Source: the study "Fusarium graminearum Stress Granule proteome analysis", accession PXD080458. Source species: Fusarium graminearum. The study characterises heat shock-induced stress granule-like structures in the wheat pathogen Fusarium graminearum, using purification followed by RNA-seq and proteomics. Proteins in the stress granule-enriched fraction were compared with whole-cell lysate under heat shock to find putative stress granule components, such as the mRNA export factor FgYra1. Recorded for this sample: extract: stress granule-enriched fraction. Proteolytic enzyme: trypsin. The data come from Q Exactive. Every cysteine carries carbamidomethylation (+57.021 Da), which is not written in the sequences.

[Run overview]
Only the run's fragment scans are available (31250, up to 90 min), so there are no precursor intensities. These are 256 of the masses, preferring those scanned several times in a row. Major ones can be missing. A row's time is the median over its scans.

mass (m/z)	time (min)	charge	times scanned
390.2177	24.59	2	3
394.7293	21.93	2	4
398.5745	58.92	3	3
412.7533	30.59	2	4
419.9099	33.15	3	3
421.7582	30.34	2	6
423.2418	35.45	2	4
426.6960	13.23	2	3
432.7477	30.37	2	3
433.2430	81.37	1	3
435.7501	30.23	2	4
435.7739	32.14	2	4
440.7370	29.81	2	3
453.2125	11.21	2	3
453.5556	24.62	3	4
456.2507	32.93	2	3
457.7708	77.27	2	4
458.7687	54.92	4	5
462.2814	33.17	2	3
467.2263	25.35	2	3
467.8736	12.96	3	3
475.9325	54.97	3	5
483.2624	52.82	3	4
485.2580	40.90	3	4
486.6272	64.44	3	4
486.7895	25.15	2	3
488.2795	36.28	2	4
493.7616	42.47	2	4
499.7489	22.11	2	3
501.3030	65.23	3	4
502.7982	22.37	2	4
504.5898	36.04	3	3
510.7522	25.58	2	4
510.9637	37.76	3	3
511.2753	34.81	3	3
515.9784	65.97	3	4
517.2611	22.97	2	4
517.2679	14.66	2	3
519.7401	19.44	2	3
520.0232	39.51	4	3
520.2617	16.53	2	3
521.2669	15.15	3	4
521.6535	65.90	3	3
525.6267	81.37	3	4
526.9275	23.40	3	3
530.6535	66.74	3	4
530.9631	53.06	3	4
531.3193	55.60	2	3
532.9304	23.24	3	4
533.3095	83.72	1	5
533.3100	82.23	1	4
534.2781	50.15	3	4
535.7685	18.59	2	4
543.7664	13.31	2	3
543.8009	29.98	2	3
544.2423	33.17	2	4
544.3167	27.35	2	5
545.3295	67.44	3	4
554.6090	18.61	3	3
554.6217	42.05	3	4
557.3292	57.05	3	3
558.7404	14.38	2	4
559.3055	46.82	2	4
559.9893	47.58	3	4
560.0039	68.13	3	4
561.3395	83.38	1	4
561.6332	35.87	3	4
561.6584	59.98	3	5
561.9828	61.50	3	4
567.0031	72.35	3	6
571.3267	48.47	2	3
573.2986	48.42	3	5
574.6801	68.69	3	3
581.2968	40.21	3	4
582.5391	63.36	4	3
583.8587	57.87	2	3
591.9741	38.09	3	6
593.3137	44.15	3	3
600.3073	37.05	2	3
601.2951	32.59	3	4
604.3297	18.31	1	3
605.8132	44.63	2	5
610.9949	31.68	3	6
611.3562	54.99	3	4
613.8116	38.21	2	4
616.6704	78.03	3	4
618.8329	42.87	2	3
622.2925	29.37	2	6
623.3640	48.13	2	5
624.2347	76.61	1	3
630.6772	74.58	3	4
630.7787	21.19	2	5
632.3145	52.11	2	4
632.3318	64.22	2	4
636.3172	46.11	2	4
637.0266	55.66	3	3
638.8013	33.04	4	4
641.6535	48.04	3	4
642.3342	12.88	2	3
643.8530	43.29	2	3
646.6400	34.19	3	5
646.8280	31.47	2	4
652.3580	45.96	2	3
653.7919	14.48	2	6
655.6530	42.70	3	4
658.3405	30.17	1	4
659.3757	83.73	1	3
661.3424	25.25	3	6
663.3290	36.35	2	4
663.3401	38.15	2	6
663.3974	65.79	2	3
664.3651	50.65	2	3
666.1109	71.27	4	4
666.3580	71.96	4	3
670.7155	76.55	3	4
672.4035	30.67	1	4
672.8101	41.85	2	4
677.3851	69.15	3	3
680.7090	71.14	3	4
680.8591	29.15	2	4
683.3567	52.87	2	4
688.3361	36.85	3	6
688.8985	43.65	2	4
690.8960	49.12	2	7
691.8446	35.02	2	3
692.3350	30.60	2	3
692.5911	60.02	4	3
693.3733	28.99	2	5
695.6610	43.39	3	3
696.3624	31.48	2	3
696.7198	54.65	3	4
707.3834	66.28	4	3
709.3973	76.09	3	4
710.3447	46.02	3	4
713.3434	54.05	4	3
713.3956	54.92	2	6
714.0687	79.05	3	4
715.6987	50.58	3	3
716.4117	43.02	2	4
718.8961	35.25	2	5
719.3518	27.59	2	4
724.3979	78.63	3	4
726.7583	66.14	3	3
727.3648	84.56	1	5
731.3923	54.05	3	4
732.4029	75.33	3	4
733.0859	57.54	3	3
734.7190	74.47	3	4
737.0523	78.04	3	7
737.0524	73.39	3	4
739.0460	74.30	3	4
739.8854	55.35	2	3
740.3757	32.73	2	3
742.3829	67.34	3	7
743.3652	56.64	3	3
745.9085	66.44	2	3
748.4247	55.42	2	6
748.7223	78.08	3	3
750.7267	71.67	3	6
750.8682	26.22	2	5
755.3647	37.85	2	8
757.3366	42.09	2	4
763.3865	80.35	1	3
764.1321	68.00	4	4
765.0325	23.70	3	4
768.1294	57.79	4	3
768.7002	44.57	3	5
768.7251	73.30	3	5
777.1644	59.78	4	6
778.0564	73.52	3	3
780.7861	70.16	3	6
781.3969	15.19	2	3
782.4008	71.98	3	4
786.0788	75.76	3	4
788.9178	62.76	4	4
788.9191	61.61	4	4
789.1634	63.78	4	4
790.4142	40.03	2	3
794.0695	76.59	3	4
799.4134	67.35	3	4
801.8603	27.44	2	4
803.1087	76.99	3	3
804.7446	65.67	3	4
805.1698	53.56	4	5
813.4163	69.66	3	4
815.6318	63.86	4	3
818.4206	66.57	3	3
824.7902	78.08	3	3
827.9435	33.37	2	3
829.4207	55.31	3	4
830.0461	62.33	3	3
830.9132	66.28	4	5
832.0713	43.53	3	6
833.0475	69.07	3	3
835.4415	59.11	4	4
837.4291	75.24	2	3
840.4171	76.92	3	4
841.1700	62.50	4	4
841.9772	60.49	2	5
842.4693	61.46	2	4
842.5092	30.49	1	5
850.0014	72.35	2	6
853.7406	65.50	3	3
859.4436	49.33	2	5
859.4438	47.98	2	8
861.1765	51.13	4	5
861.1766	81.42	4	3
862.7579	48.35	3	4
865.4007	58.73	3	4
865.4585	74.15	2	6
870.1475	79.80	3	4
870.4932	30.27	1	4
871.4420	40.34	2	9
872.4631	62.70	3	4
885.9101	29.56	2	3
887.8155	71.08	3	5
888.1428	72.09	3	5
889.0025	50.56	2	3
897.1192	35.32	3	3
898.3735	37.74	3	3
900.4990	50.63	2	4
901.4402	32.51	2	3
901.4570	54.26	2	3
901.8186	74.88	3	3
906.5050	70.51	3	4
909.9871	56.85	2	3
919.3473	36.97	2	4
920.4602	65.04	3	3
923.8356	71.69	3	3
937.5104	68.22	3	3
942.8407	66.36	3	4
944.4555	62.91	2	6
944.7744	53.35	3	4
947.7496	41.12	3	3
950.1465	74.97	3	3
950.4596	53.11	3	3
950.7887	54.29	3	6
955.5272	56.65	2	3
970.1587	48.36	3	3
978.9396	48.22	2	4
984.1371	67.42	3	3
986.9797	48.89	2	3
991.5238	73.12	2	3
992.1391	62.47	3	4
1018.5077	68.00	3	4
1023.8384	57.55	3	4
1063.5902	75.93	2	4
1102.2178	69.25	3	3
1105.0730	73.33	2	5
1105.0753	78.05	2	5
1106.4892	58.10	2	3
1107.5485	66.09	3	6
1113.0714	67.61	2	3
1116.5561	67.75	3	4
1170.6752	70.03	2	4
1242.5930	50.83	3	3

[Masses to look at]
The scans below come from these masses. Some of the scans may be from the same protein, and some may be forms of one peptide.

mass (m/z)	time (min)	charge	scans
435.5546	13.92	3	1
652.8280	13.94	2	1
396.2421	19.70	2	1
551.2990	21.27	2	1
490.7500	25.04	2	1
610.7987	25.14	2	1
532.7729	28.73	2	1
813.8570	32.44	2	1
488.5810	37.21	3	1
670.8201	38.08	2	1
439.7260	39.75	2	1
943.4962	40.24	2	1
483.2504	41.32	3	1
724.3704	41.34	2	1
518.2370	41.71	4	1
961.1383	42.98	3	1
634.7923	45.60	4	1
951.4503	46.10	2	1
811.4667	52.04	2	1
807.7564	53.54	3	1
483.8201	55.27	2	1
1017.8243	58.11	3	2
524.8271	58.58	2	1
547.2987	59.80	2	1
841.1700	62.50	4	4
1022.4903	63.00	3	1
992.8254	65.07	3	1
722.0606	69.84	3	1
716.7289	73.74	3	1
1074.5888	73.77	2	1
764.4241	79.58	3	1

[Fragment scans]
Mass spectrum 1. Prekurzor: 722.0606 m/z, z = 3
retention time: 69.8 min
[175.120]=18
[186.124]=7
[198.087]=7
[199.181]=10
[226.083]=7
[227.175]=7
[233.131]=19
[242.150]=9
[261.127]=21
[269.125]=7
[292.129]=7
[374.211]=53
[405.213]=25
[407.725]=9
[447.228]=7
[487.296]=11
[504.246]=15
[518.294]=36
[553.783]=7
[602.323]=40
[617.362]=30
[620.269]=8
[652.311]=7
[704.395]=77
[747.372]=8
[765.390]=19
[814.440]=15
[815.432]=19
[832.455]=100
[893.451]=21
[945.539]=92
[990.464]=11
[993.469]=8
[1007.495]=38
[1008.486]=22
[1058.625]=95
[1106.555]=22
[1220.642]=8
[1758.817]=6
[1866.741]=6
Candidates:
  M[Oxidation]LLLDYQNVLIQSVLTER, 99%
Fragment matches:
832.455: y(7)
1058.625: y(9)
945.539: y(8)
704.395: y(6)
374.211: b(3)
602.323: b(5)
1007.495: b(8)
518.294: y(4)
617.362: y(5)
405.213: y(3)
1106.555: b(9)
261.127: b(2)
893.451: b(7)
765.390: b(6)
233.131: a(2)
815.432: y(7)-NH3
175.120: y(1)
814.440: y(7)-H2O
487.296: b(4)
990.464: b(8)-NH3
199.181: internal LL-CO
407.725: y(7)-H2O²⁺
242.150: internal IQ
747.372: b(6)-H2O
292.129: internal YQ
227.175: internal LL

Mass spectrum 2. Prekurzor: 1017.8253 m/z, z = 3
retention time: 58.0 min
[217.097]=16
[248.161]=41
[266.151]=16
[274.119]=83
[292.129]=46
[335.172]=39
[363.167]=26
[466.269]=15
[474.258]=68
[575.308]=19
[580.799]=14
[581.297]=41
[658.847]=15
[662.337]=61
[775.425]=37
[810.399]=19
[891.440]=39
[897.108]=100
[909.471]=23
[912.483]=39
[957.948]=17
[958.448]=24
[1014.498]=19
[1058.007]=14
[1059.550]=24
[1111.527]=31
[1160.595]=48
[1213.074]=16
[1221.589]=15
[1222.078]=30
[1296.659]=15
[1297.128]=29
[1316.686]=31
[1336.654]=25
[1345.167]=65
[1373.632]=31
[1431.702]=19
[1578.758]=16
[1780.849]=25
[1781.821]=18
Candidates:
  FSGAPPASIDQTVSDFDGVTFHISTPETK, 99%
Fragment matches:
274.119: b(3)-H2O
474.258: y(4)
1345.167: y(25)²⁺
662.337: y(6)
1160.595: y(10)
292.129: b(3)
248.161: y(2)
581.297: internal PPASID
335.172: a(4)
912.483: y(8)
775.425: y(7)
1316.686: y(12)
363.167: b(4)
1336.654: y(25)-NH3²⁺
1780.849: y(16)
1059.550: y(9)
575.308: y(5)
1431.702: y(13)
266.151: internal APP
217.097: b(2)-H2O
466.269: internal PPASI
658.847: y(12)²⁺
580.799: y(10)²⁺

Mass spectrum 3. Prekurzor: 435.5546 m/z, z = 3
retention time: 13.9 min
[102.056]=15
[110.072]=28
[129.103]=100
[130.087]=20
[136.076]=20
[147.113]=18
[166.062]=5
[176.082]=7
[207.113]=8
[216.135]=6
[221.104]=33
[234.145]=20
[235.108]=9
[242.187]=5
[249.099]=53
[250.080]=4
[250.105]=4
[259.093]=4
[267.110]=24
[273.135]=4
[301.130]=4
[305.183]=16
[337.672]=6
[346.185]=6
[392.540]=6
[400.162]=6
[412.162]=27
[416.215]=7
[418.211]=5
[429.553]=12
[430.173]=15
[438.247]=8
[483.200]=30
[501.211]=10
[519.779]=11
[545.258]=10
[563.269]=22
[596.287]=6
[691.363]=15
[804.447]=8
Candidates:
  EHYALKEEASK, 99%
Fragment matches:
129.103: y(1)-H2O
249.099: b(2)-H2O
483.200: b(4)-H2O
110.072: immonium H
412.162: b(3)-H2O
267.110: b(2)
563.269: y(5)
136.076: immonium Y
234.145: y(2)
130.087: y(1)-NH3
147.113: y(1)
305.183: y(3)
691.363: y(6)
430.173: b(3)
102.056: a(1)
429.553: precursor-H2O³⁺
519.779: y(9)²⁺
545.258: y(5)-H2O
501.211: b(4)
235.108: internal YA
438.247: y(8)²⁺
804.447: y(7)
207.113: internal YA-CO
416.215: y(4)-H2O
216.135: y(2)-H2O
392.540: y(10)³⁺
346.185: y(6)²⁺
596.287: b(5)-H2O
337.672: y(6)-NH3²⁺
242.187: internal LK
273.135: y(5)-H2O²⁺
301.130: internal HY
259.093: internal EE

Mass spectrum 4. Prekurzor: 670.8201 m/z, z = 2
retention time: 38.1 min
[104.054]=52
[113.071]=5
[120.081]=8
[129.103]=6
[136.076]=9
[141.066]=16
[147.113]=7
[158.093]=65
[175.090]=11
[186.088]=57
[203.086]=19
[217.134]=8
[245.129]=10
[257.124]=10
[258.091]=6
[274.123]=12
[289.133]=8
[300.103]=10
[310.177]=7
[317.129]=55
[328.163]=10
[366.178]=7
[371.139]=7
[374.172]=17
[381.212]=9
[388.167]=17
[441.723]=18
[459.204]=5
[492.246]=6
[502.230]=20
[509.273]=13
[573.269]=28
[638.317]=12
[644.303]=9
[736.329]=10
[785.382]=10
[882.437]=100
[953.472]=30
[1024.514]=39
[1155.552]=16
Candidates:
  NAMAAPFEQAYK, 99%
Fragment matches:
882.437: y(7)
158.093: a(2)
186.088: b(2)
317.129: b(3)
104.054: immonium M
1024.514: y(9)
953.472: y(8)
573.269: internal PFEQA
502.230: internal PFEQ
203.086: internal AM
441.723: y(7)²⁺
388.167: b(4)
374.172: internal PFE
1155.552: y(10)
509.273: y(4)
274.123: internal AMA
638.317: y(5)
175.090: internal AM-CO
736.329: internal PFEQAY
785.382: y(6)
245.129: internal PF
300.103: b(3)-NH3
136.076: immonium Y
381.212: y(3)
289.133: a(3)
217.134: internal PF-CO
120.081: immonium F
310.177: y(2)
147.113: y(1)
371.139: b(4)-NH3
129.103: y(1)-H2O
492.246: y(4)-NH3
459.204: b(5)

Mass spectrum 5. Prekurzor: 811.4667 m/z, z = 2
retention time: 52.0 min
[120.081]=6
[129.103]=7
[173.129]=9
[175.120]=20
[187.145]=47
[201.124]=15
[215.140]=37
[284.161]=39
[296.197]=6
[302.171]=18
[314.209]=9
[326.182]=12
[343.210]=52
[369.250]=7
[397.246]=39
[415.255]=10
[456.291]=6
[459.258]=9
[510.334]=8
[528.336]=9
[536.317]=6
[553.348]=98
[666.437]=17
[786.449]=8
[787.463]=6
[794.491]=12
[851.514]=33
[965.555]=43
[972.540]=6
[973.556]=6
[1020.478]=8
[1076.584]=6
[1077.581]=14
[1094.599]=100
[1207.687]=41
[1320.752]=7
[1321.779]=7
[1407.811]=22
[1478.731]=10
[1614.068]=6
Candidates:
  TLSLIENGQIPIPAR, 99%
Fragment matches:
1094.599: y(10)
553.348: y(5)
343.210: y(3)
187.145: a(2)
965.555: y(9)
1207.687: y(11)
284.161: b(3)-H2O
397.246: b(4)-H2O
215.140: b(2)
851.514: y(8)
1407.811: y(13)
175.120: y(1)
302.171: b(3)
666.437: y(6)
201.124: internal LS
1077.581: y(10)-NH3
794.491: y(7)
326.182: y(3)-NH3
415.255: b(4)
173.129: internal LS-CO
314.209: internal LSL
528.336: b(5)
510.334: b(5)-H2O
1320.752: y(12)
456.291: y(4)
1076.584: y(10)-H2O
536.317: y(5)-NH3
296.197: internal LSL-H2O

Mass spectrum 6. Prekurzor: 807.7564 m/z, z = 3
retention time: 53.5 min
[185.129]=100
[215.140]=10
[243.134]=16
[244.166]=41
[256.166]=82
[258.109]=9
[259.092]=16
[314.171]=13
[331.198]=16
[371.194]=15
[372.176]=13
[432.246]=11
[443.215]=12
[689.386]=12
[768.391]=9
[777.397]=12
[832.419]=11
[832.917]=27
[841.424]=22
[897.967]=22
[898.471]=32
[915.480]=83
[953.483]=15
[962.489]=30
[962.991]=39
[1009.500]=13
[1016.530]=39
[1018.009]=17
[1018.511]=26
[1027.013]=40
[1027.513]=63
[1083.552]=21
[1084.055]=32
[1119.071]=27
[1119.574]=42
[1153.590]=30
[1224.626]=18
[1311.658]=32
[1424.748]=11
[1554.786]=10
Candidates:
  ALALEEIQELSAHTPESGLTSPK, 99%
Fragment matches:
185.129: b(2)
915.480: y(9)
256.166: b(3)
1027.513: y(19)²⁺ 13C
1119.574: y(21)²⁺ 13C
244.166: y(2)
1027.013: y(19)²⁺
1016.530: y(10)
962.991: y(18)²⁺ 13C
898.471: y(17)²⁺ 13C
1311.658: y(13)
1084.055: y(20)²⁺ 13C
962.489: y(18)²⁺
1153.590: y(11)
832.917: y(16)-NH3²⁺
1119.071: y(21)²⁺
1018.511: y(19)-H2O²⁺ 13C
841.424: y(16)²⁺
897.967: y(17)²⁺
1083.552: y(20)²⁺
1224.626: y(12)
1018.009: y(19)-H2O²⁺
331.198: y(3)
243.134: internal LE
259.092: internal EE
953.483: y(18)-H2O²⁺
371.194: internal EIQ
314.171: y(3)-NH3
372.176: internal LEE
689.386: y(7)
443.215: internal ALEE
777.397: y(15)²⁺
832.419: y(16)-H2O²⁺
1424.748: y(14)
432.246: y(4)
215.140: internal LT
768.391: y(15)-H2O²⁺
258.109: internal QE

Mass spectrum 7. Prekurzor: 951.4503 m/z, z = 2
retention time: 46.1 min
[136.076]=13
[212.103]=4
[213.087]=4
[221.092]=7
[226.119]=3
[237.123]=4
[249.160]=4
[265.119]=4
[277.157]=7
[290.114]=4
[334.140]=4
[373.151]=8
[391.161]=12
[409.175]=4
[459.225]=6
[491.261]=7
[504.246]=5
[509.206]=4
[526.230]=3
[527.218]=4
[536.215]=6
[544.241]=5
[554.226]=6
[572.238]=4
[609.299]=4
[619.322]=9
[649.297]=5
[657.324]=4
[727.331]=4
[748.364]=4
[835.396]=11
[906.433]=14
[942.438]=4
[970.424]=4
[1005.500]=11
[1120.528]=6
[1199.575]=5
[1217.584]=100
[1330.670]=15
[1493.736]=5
Candidates:
  YGSTYLPDVASEQGWTK, 99%
Fragment matches:
1217.584: y(11)
1330.670: y(12)
906.433: y(8)
136.076: immonium Y
391.161: b(4)-H2O
1005.500: y(9)
835.396: y(7)
619.322: y(5)
221.092: b(2)
491.261: y(4)
277.157: internal YL
554.226: b(5)-H2O
1120.528: y(10)
1493.736: y(13)
1199.575: y(11)-H2O
544.241: a(5)
290.114: b(3)-H2O
265.119: internal TY
942.438: precursor-H2O²⁺
213.087: internal PD
237.123: internal TY-CO
748.364: y(6)
249.160: internal YL-CO
409.175: b(4)
572.238: b(5)
657.324: y(12)-NH3²⁺
609.299: y(11)²⁺

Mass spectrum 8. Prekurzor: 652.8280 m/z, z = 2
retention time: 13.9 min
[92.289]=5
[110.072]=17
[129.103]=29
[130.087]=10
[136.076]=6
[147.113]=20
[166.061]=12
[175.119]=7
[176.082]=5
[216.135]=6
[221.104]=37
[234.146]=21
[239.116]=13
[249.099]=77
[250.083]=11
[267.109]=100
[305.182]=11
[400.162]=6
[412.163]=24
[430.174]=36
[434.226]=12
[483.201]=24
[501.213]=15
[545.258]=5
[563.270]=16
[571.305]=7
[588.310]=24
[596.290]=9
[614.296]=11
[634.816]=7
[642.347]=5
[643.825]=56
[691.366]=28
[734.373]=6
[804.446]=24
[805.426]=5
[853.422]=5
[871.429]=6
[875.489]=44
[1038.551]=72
Same neutral mass as scan 3, in a different charge state and at about the same time. The peaks in common include that scan's b(3), b(4), y(1), y(2), y(3), y(5), y(6) and y(7).
Candidates:
  EHYALKEEASK, 99%
Fragment matches:
267.109: b(2)
249.099: b(2)-H2O
1038.551: y(9)
643.825: precursor-H2O²⁺
875.489: y(8)
430.174: b(3)
129.103: y(1)-H2O
691.366: y(6)
483.201: b(4)-H2O
588.310: y(10)²⁺
412.163: b(3)-H2O
804.446: y(7)
234.146: y(2)
147.113: y(1)
110.072: immonium H
563.270: y(5)
501.213: b(4)
239.116: a(2)
434.226: y(4)
305.182: y(3)
614.296: b(5)
130.087: y(1)-NH3
596.290: b(5)-H2O
216.135: y(2)-H2O
871.429: b(7)
136.076: immonium Y
545.258: y(5)-H2O
853.422: b(7)-H2O

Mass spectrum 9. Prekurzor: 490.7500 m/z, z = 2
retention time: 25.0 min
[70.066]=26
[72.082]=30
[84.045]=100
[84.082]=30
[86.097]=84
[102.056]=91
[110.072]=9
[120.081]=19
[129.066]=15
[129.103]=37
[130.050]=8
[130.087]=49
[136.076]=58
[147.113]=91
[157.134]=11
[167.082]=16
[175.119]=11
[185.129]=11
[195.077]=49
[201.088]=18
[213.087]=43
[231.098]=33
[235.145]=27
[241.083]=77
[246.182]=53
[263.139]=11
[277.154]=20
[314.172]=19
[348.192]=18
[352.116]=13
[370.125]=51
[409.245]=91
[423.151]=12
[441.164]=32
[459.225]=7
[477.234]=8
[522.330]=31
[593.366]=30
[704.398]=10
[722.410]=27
Candidates:
  EEEAIYVK, 99%
Fragment matches:
84.045: immonium E-H2O
102.056: a(1)
147.113: y(1)
409.245: y(3)
86.097: immonium L/I
241.083: b(2)-H2O
136.076: immonium Y
246.182: y(2)
370.125: b(3)-H2O
130.087: y(1)-NH3
129.103: y(1)-H2O
231.098: a(2)
441.164: b(4)-H2O
522.330: y(4)
84.082: immonium K-NH3
593.366: y(5)
72.082: immonium V
235.145: internal YV-CO
722.410: y(6)
277.154: internal IY
314.172: internal EAI
201.088: internal EA
348.192: internal AIY
157.134: internal AI-CO
185.129: internal AI
263.139: internal YV
704.398: y(6)-H2O
477.234: internal EAIY

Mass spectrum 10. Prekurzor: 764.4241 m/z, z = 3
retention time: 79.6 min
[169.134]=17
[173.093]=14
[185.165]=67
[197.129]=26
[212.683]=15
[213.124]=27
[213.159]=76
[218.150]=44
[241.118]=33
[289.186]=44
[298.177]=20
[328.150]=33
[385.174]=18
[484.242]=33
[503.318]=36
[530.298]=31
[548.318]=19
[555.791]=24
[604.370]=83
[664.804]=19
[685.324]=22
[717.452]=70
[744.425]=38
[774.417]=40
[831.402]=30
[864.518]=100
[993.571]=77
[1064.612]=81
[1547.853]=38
Candidates: no confident match

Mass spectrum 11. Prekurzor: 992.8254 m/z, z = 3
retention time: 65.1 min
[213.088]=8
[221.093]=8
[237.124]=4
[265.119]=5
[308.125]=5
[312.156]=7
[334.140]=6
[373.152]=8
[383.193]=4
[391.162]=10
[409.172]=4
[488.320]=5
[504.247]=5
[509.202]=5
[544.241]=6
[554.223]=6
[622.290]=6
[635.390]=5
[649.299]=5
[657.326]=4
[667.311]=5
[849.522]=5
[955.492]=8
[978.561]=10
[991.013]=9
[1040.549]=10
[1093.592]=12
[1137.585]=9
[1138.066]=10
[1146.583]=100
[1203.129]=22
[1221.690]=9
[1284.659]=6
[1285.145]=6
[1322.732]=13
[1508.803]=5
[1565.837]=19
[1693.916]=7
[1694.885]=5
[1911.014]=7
Relative to scan 7, this peptide measures about 1074.57 Da heavier. Recurring here: that scan's b(2) and b(4). Moved by the same mass, divided by the ion's charge: scan 7's y(4) to 1565.837 (y(13) here), y(5) to 1693.916 (y(14) here), y(11)²⁺ to 1146.583 (y(20)²⁺ here).
Candidates:
  YGSTYLPDVASEQGWTKDETLFSLIR, 99%
Fragment matches:
1146.583: y(20)²⁺
1203.129: y(21)²⁺
1565.837: y(13)
1322.732: y(11)
1093.592: y(9)
391.162: b(4)-H2O
978.561: y(8)
1138.066: y(20)-NH3²⁺
1040.549: y(18)²⁺
1221.690: y(10)
991.013: y(17)²⁺
1137.585: y(20)-H2O²⁺
955.492: y(16)²⁺
213.088: internal PD
221.093: b(2)
1693.916: y(14)
312.156: internal PDV
1284.659: y(22)²⁺
554.223: b(5)-H2O
488.320: y(4)
667.311: b(6)-H2O
308.125: b(3)
635.390: y(5)
265.119: internal TY
1508.803: y(12)
849.522: y(7)
409.172: b(4)
237.124: internal TY-CO
383.193: internal PDVA

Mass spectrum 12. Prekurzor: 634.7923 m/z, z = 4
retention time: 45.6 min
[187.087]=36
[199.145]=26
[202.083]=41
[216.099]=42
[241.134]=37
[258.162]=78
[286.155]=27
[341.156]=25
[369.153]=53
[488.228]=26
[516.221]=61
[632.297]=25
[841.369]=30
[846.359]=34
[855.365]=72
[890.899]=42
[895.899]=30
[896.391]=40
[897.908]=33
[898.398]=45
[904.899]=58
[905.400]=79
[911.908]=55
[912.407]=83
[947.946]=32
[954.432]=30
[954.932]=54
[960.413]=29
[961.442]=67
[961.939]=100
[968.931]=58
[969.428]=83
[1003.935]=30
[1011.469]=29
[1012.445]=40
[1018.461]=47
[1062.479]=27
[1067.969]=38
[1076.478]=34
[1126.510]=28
Candidates: unassigned

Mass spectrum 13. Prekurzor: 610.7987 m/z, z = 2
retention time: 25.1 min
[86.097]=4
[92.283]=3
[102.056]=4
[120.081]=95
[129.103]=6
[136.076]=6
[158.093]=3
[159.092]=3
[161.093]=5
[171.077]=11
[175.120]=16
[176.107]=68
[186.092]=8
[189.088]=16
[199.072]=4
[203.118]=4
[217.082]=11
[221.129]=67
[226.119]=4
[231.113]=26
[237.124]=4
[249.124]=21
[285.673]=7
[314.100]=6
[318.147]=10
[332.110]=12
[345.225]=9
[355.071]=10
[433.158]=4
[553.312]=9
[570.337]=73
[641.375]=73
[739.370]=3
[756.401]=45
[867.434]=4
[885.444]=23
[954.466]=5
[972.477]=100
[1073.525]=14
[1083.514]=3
Candidates:
  FTSEDAPQGIR, 99%
Fragment matches:
972.477: y(9)
120.081: immonium F
570.337: y(5)
641.375: y(6)
221.129: a(2)
756.401: y(7)
231.113: b(2)-H2O
885.444: y(8)
249.124: b(2)
175.120: y(1)
189.088: internal TS
1073.525: y(10)
332.110: internal SED
171.077: internal TS-H2O
217.082: internal SE
318.147: b(3)-H2O
345.225: y(3)
553.312: y(5)-NH3
285.673: y(5)²⁺
314.100: internal SED-H2O
161.093: internal TS-CO
954.466: y(9)-H2O
867.434: y(8)-H2O
86.097: immonium L/I
226.119: internal PQ
433.158: internal TSED
199.072: internal SE-H2O
102.056: immonium E
739.370: y(7)-NH3
158.093: y(1)-NH3

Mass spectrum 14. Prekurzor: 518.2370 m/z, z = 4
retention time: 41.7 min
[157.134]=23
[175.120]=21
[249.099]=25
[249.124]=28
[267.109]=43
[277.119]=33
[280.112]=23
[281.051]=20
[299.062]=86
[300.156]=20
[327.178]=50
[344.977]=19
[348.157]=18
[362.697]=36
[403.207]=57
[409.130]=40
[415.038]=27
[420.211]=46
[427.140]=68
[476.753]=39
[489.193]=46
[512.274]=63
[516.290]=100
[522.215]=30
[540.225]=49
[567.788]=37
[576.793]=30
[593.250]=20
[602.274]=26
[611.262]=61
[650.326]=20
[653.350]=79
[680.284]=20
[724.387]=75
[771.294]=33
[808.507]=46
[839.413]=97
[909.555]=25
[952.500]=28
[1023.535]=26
Candidates:
  EHCLACFEALDAHLNNR, 99%
Fragment matches:
516.290: y(4)
839.413: y(7)
653.350: y(5)
724.387: y(6)
427.140: b(3)
512.274: y(9)²⁺
611.262: b(5)
403.207: y(3)
327.178: y(5)²⁺
540.225: b(4)
420.211: y(7)²⁺
267.109: b(2)
409.130: b(3)-H2O
476.753: y(8)²⁺
567.788: y(10)-H2O²⁺
362.697: y(6)²⁺
277.119: internal FE
771.294: b(6)
576.793: y(10)²⁺
522.215: b(4)-H2O
952.500: y(8)
249.124: internal FE-CO
1023.535: y(9)
249.099: b(2)-H2O
175.120: y(1)
300.156: internal ALD
593.250: b(5)-H2O
650.326: y(11)²⁺
348.157: internal FEA

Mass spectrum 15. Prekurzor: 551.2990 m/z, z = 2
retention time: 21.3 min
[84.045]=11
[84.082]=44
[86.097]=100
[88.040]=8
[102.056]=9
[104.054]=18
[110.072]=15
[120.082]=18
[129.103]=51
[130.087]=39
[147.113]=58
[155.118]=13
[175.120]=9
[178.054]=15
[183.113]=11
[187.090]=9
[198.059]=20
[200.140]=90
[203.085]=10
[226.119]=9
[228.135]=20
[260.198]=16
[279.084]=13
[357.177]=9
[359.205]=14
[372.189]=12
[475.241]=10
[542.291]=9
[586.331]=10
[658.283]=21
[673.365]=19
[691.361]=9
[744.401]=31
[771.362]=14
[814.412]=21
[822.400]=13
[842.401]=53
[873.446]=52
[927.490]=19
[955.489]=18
Candidates:
  EERNELALK, 80%
Fragment matches:
86.097: immonium L/I
147.113: y(1)
842.401: b(7)
129.103: y(1)-H2O
84.082: immonium K-NH3
130.087: y(1)-NH3
658.283: b(5)
814.412: a(7)
927.490: a(8)
955.489: b(8)
260.198: y(2)
771.362: b(6)
84.045: immonium E-H2O
357.177: internal NEL
542.291: precursor-H2O²⁺
102.056: a(1)

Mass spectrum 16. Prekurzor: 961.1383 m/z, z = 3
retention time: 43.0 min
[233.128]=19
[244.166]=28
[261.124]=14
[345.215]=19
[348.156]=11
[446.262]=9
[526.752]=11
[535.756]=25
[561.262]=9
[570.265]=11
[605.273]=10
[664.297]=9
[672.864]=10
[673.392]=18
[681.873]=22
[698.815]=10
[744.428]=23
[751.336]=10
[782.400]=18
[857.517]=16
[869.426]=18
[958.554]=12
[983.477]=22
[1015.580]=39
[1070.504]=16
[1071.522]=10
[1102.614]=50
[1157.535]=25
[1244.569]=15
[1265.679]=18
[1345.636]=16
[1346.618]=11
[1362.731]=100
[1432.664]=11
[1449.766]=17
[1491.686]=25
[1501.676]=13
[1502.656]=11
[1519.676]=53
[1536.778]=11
Candidates:
  RPPASSWSNSSSTSSPYSGTLANLTTPK, 99%
Fragment matches:
1362.731: y(13)
1519.676: b(15)
1102.614: y(11)
1015.580: y(10)
244.166: y(2)
535.756: b(10)²⁺
1157.535: b(11)
1491.686: a(15)
744.428: y(7)
983.477: b(9)
681.873: y(13)²⁺
233.128: internal PY-CO
345.215: y(3)
673.392: y(6)
782.400: b(7)
869.426: b(8)
1265.679: y(12)
1449.766: y(14)
857.517: y(8)
1070.504: b(10)
1244.569: b(12)
261.124: internal PY
1501.676: b(15)-H2O
958.554: y(9)
1432.664: b(14)
1502.656: b(15)-NH3
526.752: b(10)-H2O²⁺
1536.778: y(15)
348.156: internal SPY
570.265: b(11)-H2O²⁺
672.864: y(13)-H2O²⁺
751.336: b(15)-H2O²⁺
446.262: y(4)

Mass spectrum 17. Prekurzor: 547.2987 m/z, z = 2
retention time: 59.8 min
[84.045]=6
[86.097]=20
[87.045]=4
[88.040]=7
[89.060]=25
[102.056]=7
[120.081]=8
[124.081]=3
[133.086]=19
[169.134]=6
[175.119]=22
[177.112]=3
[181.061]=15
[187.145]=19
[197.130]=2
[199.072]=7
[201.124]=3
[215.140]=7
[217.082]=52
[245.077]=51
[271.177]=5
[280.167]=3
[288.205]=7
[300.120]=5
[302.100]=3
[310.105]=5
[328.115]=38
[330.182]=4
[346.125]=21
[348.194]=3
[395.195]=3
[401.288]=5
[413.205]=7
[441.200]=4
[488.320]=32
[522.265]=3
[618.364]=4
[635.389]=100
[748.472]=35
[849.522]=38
Against scan 11, the neutral mass is about 1882.87 Da lighter. Recurring here: that scan's y(4), y(5) and y(7).
Candidates:
  DETLFSLIR, 99%
Fragment matches:
635.389: y(5)
217.082: a(2)
245.077: b(2)
849.522: y(7)
328.115: b(3)-H2O
748.472: y(6)
488.320: y(4)
175.119: y(1)
346.125: b(3)
86.097: immonium L/I
187.145: internal TL-CO
120.081: immonium F
215.140: internal TL
102.056: immonium E
288.205: y(2)
88.040: a(1)
84.045: immonium E-H2O
271.177: y(2)-NH3
401.288: y(3)
441.200: b(4)-H2O
330.182: internal LFS-H2O
618.364: y(5)-NH3
201.124: internal SL
348.194: internal LFS
197.130: internal TL-H2O

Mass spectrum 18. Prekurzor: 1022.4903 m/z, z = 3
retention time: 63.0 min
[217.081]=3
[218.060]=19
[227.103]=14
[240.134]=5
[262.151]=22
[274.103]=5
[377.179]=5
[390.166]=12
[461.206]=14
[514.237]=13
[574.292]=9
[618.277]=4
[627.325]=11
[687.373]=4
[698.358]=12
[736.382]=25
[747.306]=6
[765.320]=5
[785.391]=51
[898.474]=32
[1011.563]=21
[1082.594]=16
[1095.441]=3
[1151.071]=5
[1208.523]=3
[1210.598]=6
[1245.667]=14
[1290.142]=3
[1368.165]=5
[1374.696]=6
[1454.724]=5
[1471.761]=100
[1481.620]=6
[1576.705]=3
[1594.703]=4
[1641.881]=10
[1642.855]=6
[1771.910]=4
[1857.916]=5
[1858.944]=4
Candidates:
  GCIGTFESQDLSEGIPEYALISALHDSR, 99%
Fragment matches:
1471.761: y(13)
785.391: y(7)
898.474: y(8)
736.382: y(13)²⁺
262.151: y(2)
1011.563: y(9)
218.060: b(2)
1082.594: y(10)
461.206: internal PEYA
1245.667: y(11)
227.103: internal PE
514.237: y(4)
698.358: y(6)
390.166: internal PEY
627.325: y(5)
1641.881: y(15)
1481.620: b(14)
1374.696: y(12)
747.306: b(7)-H2O
1454.724: y(13)-NH3
1368.165: y(25)²⁺
1857.916: y(17)
1151.071: y(21)²⁺
765.320: b(7)
377.179: y(3)
274.103: internal SEG
618.277: b(6)-H2O
687.373: internal PEYALI
1594.703: b(15)
217.081: internal ES
1095.441: b(10)
1576.705: b(15)-H2O
1208.523: b(11)

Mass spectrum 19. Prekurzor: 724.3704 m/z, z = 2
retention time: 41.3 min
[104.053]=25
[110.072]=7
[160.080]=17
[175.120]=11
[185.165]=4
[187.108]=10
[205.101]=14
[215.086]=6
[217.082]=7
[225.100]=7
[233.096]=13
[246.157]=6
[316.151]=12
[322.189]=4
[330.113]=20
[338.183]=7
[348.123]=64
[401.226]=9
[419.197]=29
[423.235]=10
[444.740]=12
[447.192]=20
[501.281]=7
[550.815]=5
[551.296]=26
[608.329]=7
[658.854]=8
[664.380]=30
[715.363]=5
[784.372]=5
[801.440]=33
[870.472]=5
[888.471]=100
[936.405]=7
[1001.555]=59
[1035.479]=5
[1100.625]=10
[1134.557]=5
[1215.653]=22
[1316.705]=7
Candidates:
  MTDVISHIQTFR, 99%
Fragment matches:
888.471: y(7)
348.123: b(3)
1001.555: y(8)
801.440: y(6)
664.380: y(5)
419.197: a(4)
551.296: y(4)
104.053: immonium M
1215.653: y(10)
330.113: b(3)-H2O
447.192: b(4)
205.101: a(2)
233.096: b(2)
316.151: internal TDV
444.740: y(7)²⁺
175.120: y(1)
423.235: y(3)
1100.625: y(9)
401.226: y(6)²⁺
658.854: y(11)²⁺
110.072: immonium H
501.281: y(8)²⁺
217.082: internal TD
338.183: internal ISH
1316.705: y(11)
608.329: y(10)²⁺
225.100: internal SH
215.086: b(2)-H2O
550.815: y(9)²⁺
784.372: b(7)
715.363: precursor-H2O²⁺
322.189: y(2)

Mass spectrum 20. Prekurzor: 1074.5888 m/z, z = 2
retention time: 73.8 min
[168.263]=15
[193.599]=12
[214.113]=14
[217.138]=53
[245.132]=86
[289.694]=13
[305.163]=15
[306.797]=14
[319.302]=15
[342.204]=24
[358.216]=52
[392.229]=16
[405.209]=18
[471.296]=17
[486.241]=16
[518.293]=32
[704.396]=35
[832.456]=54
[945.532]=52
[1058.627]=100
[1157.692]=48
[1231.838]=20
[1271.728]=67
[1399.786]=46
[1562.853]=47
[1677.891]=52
Compared with scan 1, the neutral mass is about 16.00 Da lighter. Recurring here: that scan's y(3), y(4), y(6), y(7), y(8) and y(9). Moved by the same mass: scan 1's b(2) to 245.132, b(3) to 358.216, b(4) to 471.296.
Candidates:
  MLLLDYQNVLIQSVLTER, 99%
Fragment matches:
1058.627: y(9)
245.132: b(2)
1271.728: y(11)
832.456: y(7)
217.138: a(2)
945.532: y(8)
1677.891: y(14)
358.216: b(3)
1157.692: y(10)
1562.853: y(13)
1399.786: y(12)
704.396: y(6)
518.293: y(4)
342.204: internal LLD
405.209: y(3)
471.296: b(4)

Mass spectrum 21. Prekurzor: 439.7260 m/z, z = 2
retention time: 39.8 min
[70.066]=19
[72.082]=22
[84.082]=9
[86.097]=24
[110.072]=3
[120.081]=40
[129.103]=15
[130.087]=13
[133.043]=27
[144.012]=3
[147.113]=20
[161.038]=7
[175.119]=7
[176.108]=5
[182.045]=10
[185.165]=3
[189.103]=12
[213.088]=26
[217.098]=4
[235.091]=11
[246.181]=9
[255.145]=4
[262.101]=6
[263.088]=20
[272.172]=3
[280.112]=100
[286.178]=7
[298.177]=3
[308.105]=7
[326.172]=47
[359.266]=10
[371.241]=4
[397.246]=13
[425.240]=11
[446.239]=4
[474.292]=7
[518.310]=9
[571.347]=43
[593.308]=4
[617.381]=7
Candidates:
  CFPDLVK, 99%
Fragment matches:
280.112: a(2)
326.172: internal PDL
571.347: y(5)
120.081: immonium F
133.043: a(1)
213.088: internal PD
86.097: immonium L/I
72.082: immonium V
147.113: y(1)
70.066: immonium P
129.103: y(1)-H2O
130.087: y(1)-NH3
425.240: internal PDLV
359.266: y(3)
246.181: y(2)
84.082: immonium K-NH3
308.105: b(2)
474.292: y(4)
286.178: y(5)²⁺

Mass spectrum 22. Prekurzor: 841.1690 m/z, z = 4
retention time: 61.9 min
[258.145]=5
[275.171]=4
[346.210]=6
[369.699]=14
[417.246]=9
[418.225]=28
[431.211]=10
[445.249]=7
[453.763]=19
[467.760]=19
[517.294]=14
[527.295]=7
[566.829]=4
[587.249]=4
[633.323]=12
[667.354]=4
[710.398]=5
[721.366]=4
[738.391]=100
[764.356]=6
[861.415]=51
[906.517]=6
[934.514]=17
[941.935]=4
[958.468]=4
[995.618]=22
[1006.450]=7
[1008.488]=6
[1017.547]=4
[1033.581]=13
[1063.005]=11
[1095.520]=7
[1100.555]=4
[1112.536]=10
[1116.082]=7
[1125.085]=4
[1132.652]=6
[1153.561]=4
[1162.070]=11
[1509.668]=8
Candidates: no peptide assigned

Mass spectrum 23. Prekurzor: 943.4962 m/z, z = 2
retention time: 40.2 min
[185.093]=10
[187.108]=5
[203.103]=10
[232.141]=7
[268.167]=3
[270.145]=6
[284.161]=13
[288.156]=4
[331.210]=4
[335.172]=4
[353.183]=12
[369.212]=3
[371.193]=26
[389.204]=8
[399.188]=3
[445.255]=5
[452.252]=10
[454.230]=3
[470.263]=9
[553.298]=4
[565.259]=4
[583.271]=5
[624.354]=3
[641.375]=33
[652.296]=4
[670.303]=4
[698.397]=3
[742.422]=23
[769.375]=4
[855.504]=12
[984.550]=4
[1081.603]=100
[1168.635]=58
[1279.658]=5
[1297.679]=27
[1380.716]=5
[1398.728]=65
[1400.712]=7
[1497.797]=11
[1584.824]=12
Candidates:
  TTVSVTESPEITPVNVGR, 99%
Fragment matches:
1081.603: y(10)
1398.728: y(13)
1168.635: y(11)
641.375: y(6)
1297.679: y(12)
371.193: b(4)-H2O
742.422: y(7)
284.161: b(3)-H2O
855.504: y(8)
1584.824: y(15)
1497.797: y(14)
203.103: b(2)
185.093: b(2)-H2O
470.263: b(5)-H2O
389.204: b(4)
232.141: y(2)
270.145: internal TVS-H2O
445.255: y(4)
1279.658: y(12)-H2O
1380.716: y(13)-H2O
187.108: internal VS
984.550: y(9)
288.156: internal TVS
331.210: y(3)
624.354: y(6)-NH3

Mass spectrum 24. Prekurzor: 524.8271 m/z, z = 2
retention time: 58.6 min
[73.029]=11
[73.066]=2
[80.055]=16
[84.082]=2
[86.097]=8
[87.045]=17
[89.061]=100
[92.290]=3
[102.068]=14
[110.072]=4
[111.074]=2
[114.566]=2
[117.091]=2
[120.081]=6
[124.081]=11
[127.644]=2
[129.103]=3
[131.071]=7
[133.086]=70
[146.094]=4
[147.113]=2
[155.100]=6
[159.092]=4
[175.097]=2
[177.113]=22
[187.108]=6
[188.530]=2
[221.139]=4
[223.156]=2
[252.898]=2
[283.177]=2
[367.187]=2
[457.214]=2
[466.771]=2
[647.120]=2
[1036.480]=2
Candidates: unknown

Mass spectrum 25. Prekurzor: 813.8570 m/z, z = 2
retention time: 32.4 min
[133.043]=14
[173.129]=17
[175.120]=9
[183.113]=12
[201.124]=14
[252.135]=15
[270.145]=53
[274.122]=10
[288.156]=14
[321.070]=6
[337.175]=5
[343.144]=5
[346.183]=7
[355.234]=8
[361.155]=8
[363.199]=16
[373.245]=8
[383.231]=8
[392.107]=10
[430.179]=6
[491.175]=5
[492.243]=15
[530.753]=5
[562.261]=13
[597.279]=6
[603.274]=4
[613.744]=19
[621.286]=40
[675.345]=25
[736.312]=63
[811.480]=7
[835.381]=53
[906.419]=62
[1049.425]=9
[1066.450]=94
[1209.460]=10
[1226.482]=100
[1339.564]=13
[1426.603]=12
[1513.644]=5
Candidates:
  LSSLCCAVDEESTR, 99%
Fragment matches:
1226.482: y(10)
1066.450: y(9)
736.312: y(6)
906.419: y(8)
835.381: y(7)
270.145: b(3)-H2O
621.286: y(5)
613.744: y(10)²⁺
173.129: a(2)
363.199: y(3)
492.243: y(4)
133.043: immonium C(cam)
201.124: b(2)
288.156: b(3)
1339.564: y(11)
183.113: b(2)-H2O
1426.603: y(12)
392.107: internal CCA
274.122: internal LC
1209.460: y(10)-NH3
175.120: y(1)
1049.425: y(9)-NH3
383.231: b(4)-H2O
361.155: internal SLC
321.070: internal CC
491.175: internal CCAV
343.144: internal SLC-H2O
603.274: y(5)-H2O

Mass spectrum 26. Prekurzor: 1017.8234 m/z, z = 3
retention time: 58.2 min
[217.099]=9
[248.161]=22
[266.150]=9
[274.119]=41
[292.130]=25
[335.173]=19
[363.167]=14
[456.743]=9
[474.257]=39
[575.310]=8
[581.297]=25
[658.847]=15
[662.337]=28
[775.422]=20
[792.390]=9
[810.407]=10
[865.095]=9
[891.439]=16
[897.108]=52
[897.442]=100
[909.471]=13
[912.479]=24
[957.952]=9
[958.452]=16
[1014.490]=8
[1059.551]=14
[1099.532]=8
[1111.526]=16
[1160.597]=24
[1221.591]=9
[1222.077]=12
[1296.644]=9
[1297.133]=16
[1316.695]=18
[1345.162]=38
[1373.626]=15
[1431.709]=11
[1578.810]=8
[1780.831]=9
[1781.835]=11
Same precursor as scan 2 and at about the same time. Recurring here: that scan's y(8), y(9), y(10), y(12), y(12)²⁺, y(13), y(16) and y(25)²⁺.
Candidates:
  FSGAPPASIDQTVSDFDGVTFHISTPETK, 99%
Fragment matches:
274.119: b(3)-H2O
474.257: y(4)
1345.162: y(25)²⁺
662.337: y(6)
292.130: b(3)
581.297: internal PPASID
912.479: y(8)
1160.597: y(10)
248.161: y(2)
775.422: y(7)
335.173: a(4)
1316.695: y(12)
658.847: y(12)²⁺
1059.551: y(9)
363.167: b(4)
1781.835: y(16) 13C
1431.709: y(13)
1780.831: y(16)
266.150: internal APP
217.099: b(2)-H2O
456.743: y(8)²⁺
575.310: y(5)

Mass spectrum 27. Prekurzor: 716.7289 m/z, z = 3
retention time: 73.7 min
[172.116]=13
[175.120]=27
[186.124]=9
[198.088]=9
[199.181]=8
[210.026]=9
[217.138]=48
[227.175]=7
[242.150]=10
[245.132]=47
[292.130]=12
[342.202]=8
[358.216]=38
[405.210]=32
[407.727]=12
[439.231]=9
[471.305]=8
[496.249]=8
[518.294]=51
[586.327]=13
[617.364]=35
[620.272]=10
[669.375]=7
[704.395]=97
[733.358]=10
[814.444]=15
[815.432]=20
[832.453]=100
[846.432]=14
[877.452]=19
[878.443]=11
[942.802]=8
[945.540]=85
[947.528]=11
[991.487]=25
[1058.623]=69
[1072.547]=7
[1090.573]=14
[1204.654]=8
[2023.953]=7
Same neutral mass as scan 20, at another charge and at about the same time. Shared peaks include scan 20's b(3), b(4), y(3), y(4), y(6), y(7), y(8) and y(9).
Candidates:
  MLLLDYQNVLIQSVLTER, 99%
Fragment matches:
832.453: y(7)
704.395: y(6)
945.540: y(8)
1058.623: y(9)
518.294: y(4)
217.138: a(2)
245.132: b(2)
358.216: b(3)
617.364: y(5)
405.210: y(3)
175.120: y(1)
991.487: b(8)
815.432: y(7)-NH3
877.452: b(7)
814.444: y(7)-H2O
1090.573: b(9)
586.327: b(5)
407.727: y(7)-H2O²⁺
292.130: internal YQ
242.150: internal IQ
342.202: internal LLD
199.181: internal LL-CO
471.305: b(4)
227.175: internal LL
1072.547: b(9)-H2O

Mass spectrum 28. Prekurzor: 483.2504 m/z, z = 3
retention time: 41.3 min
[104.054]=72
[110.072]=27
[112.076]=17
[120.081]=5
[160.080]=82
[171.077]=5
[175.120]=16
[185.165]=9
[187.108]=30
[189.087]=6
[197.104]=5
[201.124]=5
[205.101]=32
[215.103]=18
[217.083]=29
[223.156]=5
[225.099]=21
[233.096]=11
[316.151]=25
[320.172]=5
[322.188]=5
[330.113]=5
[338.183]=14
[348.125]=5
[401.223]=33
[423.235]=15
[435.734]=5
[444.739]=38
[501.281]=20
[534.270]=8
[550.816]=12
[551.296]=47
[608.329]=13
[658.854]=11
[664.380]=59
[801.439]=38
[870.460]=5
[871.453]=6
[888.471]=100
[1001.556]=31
Same neutral mass as scan 19, in a different charge state and at about the same time. The peaks in common include that scan's y(6)²⁺, y(7), y(7)²⁺, y(8), y(8)²⁺, y(9)²⁺, y(10)²⁺ and y(11)²⁺.
Candidates:
  MTDVISHIQTFR, 99%
Fragment matches:
888.471: y(7)
104.054: immonium M
664.380: y(5)
551.296: y(4)
444.739: y(7)²⁺
801.439: y(6)
401.223: y(6)²⁺
205.101: a(2)
1001.556: y(8)
187.108: internal DV-CO
217.083: internal TD
110.072: immonium H
316.151: internal TDV
225.099: internal SH
501.281: y(8)²⁺
215.103: internal DV
175.120: y(1)
423.235: y(3)
338.183: internal ISH
608.329: y(10)²⁺
550.816: y(9)²⁺
658.854: y(11)²⁺
233.096: b(2)
534.270: y(4)-NH3
189.087: internal TD-CO
871.453: y(7)-NH3
120.081: immonium F
322.188: y(2)
348.125: b(3)
870.460: y(7)-H2O
197.104: internal SH-CO
201.124: internal IS
330.113: b(3)-H2O
435.734: y(7)-H2O²⁺
320.172: internal ISH-H2O

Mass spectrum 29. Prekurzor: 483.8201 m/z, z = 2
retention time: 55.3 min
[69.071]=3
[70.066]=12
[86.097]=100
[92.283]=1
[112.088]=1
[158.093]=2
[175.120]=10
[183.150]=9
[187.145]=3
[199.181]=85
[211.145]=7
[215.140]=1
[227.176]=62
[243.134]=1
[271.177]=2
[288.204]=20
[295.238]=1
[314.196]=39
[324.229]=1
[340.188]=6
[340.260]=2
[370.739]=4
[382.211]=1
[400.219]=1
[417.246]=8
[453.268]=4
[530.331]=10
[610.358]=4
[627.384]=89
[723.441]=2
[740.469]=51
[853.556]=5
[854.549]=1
Candidates:
  IILPIELR, 99%
Fragment matches:
86.097: immonium L/I
627.384: y(5)
199.181: a(2)
227.176: b(2)
740.469: y(6)
314.196: y(5)²⁺
288.204: y(2)
70.066: immonium P
530.331: y(4)
175.120: y(1)
183.150: internal LP-CO
417.246: y(3)
211.145: internal LP
340.188: internal PIE
853.556: y(7)
610.358: y(5)-NH3
370.739: y(6)²⁺
158.093: y(1)-NH3
723.441: y(6)-NH3
271.177: y(2)-NH3
340.260: b(3)
243.134: internal IE
400.219: y(3)-NH3
324.229: internal ILP
112.088: immonium R-NH3
215.140: internal IE-CO

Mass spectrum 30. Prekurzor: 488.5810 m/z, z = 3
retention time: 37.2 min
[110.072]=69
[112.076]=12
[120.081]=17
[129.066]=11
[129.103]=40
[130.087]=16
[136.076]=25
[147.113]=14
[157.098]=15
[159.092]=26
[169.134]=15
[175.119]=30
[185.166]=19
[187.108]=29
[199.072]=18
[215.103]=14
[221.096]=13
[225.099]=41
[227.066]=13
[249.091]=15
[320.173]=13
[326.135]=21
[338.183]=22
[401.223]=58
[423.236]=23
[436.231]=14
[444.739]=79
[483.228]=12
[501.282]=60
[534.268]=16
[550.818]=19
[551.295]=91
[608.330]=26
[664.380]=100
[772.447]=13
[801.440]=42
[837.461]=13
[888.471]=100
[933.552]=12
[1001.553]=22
Relative to scan 28, this peptide measures about 15.99 Da heavier. Recurring here: that scan's y(6), y(6)²⁺, y(7), y(7)²⁺, y(8), y(8)²⁺, y(9)²⁺ and y(10)²⁺. Shifted by that mass: scan 28's b(2) to 249.091.
Candidates:
  M[Oxidation]TDVISHIQTFR, 99%
Fragment matches:
664.380: y(5)
888.471: y(7)
551.295: y(4)
444.739: y(7)²⁺
110.072: immonium H
501.282: y(8)²⁺
401.223: y(6)²⁺
801.440: y(6)
225.099: internal SH
175.119: y(1)
187.108: internal DV-CO
608.330: y(10)²⁺
423.236: y(3)
1001.553: y(8)
338.183: internal ISH
550.818: y(9)²⁺
120.081: immonium F
534.268: y(4)-NH3
249.091: b(2)
436.231: y(7)-NH3²⁺
215.103: internal DV
221.096: a(2)
320.173: internal ISH-H2O

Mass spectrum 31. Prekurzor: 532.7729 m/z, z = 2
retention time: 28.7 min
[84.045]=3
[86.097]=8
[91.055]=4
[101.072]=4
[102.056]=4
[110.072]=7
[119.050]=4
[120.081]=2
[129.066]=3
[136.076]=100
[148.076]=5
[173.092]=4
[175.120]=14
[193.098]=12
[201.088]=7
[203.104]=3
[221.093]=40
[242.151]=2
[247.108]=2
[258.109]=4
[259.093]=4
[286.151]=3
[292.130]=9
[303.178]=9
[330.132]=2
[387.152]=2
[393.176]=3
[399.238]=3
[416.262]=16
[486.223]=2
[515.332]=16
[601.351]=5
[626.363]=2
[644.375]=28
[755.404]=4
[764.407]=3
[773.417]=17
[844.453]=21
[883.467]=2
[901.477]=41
Candidates:
  YGAEEVLQR, 99%
Fragment matches:
136.076: immonium Y
901.477: y(8)
221.093: b(2)
644.375: y(5)
844.453: y(7)
773.417: y(6)
416.262: y(3)
515.332: y(4)
175.120: y(1)
193.098: a(2)
303.178: y(2)
292.130: b(3)
86.097: immonium L/I
201.088: internal AE
101.072: immonium Q
173.092: internal AE-CO
102.056: immonium E
258.109: internal GAE
259.093: internal EE
755.404: y(6)-H2O
129.066: internal GA
286.151: y(2)-NH3
84.045: immonium E-H2O
399.238: y(3)-NH3
330.132: internal AEE
883.467: y(8)-H2O
387.152: internal GAEE
626.363: y(5)-H2O
242.151: internal LQ

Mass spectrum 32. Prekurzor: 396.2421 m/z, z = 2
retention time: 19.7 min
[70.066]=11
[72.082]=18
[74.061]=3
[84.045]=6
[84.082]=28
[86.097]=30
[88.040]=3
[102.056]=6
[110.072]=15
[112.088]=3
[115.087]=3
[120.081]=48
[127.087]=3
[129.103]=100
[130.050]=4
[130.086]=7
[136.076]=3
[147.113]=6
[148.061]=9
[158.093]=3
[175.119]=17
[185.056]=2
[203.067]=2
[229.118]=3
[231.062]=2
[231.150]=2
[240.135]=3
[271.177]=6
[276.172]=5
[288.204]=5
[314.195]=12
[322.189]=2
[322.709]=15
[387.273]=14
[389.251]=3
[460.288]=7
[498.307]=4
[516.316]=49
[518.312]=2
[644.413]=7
Candidates:
  ASVFVLR, 90%
Fragment matches:
120.081: immonium F
86.097: immonium L/I
72.082: immonium V
175.119: y(1)
387.273: y(3)
271.177: y(2)-NH3
288.204: y(2)
158.093: y(1)-NH3
112.088: immonium R-NH3
240.135: b(3)-H2O

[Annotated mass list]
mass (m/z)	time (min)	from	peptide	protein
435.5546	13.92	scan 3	EHYALKEEASK	Arp2/3 complex 34 kDa subunit (I1RSD7)
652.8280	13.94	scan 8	EHYALKEEASK	Arp2/3 complex 34 kDa subunit (I1RSD7)
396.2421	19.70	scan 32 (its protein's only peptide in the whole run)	ASVFVLR	Chromosome 1, complete genome (I1SA69) (rests on one peptide)
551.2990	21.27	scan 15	EERNELALK (uncertain)	Arp2/3 complex 34 kDa subunit (I1RSD7), if the peptide is right
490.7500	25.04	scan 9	EEEAIYVK	Arp2/3 complex 34 kDa subunit (I1RSD7)
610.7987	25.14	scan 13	FTSEDAPQGIR	Arp2/3 complex 34 kDa subunit (I1RSD7)
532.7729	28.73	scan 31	YGAEEVLQR	Arp2/3 complex 34 kDa subunit (I1RSD7)
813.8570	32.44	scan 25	LSSLCCAVDEESTR	Fungal N-terminal domain-containing protein (A0A4U9EF04)
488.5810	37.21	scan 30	M[Oxidation]TDVISHIQTFR	Arp2/3 complex 34 kDa subunit (I1RSD7)
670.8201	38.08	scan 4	NAMAAPFEQAYK	Arp2/3 complex 34 kDa subunit (I1RSD7)
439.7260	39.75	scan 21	CFPDLVK	Arp2/3 complex 34 kDa subunit (I1RSD7)
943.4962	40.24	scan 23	TTVSVTESPEITPVNVGR	Fungal N-terminal domain-containing protein (A0A4U9EF04)
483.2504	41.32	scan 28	MTDVISHIQTFR	Arp2/3 complex 34 kDa subunit (I1RSD7)
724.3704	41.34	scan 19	MTDVISHIQTFR	Arp2/3 complex 34 kDa subunit (I1RSD7)
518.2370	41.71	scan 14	EHCLACFEALDAHLNNR	AMMECR1 domain-containing protein (A0A2H3FH93)
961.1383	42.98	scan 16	RPPASSWSNSSSTSSPYSGTLANLTTPK	Fungal N-terminal domain-containing protein (A0A4U9EF04)
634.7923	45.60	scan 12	not assigned	-
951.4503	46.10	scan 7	YGSTYLPDVASEQGWTK	AMMECR1 domain-containing protein (A0A2H3FH93)
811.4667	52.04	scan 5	TLSLIENGQIPIPAR	Fungal N-terminal domain-containing protein (A0A4U9EF04)
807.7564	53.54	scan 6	ALALEEIQELSAHTPESGLTSPK	AMMECR1 domain-containing protein (A0A2H3FH93)
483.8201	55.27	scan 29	IILPIELR	Fungal N-terminal domain-containing protein (A0A4U9EF04)
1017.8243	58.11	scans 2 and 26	FSGAPPASIDQTVSDFDGVTFHISTPETK	Arp2/3 complex 34 kDa subunit (I1RSD7)
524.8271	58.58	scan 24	not assigned	-
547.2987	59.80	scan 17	DETLFSLIR	AMMECR1 domain-containing protein (A0A2H3FH93)
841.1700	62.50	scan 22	not assigned	-
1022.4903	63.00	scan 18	GCIGTFESQDLSEGIPEYALISALHDSR	AMMECR1 domain-containing protein (A0A2H3FH93)
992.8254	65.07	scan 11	YGSTYLPDVASEQGWTKDETLFSLIR	AMMECR1 domain-containing protein (A0A2H3FH93)
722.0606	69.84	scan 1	M[Oxidation]LLLDYQNVLIQSVLTER	Arp2/3 complex 34 kDa subunit (I1RSD7)
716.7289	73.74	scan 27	MLLLDYQNVLIQSVLTER	Arp2/3 complex 34 kDa subunit (I1RSD7)
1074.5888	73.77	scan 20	MLLLDYQNVLIQSVLTER	Arp2/3 complex 34 kDa subunit (I1RSD7)
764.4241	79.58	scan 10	not assigned	-

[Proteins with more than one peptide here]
- Scans 1, 2, 3, 4, 8, 9, 13, 19, 20, 21, 26, 27, 28, 30 and 31: 9 peptides of Arp2/3 complex 34 kDa subunit (FGRAMPH1_01T23845, I1RSD7, Gibberella zeae). These scans cover residues 1-47, 58-73, 117-150, 162-169 and 254-265 of its 319 residues. Scan 15 may belong here too.
- Scans 5, 16, 23, 25 and 29: 5 peptides of Fungal N-terminal domain-containing protein (FUG_LOCUS323901, A0A4U9EF04, Gibberella zeae). These scans cover residues 71-85, 108-121, 204-249 and 254-261 of its 300 residues.
- Scans 6, 7, 11, 14, 17 and 18: 6 peptides of AMMECR1 domain-containing protein (FUG_LOCUS244959, A0A2H3FH93, Gibberella zeae). These scans cover residues 5-21, 23-45, 108-135 and 184-209 of its 251 residues.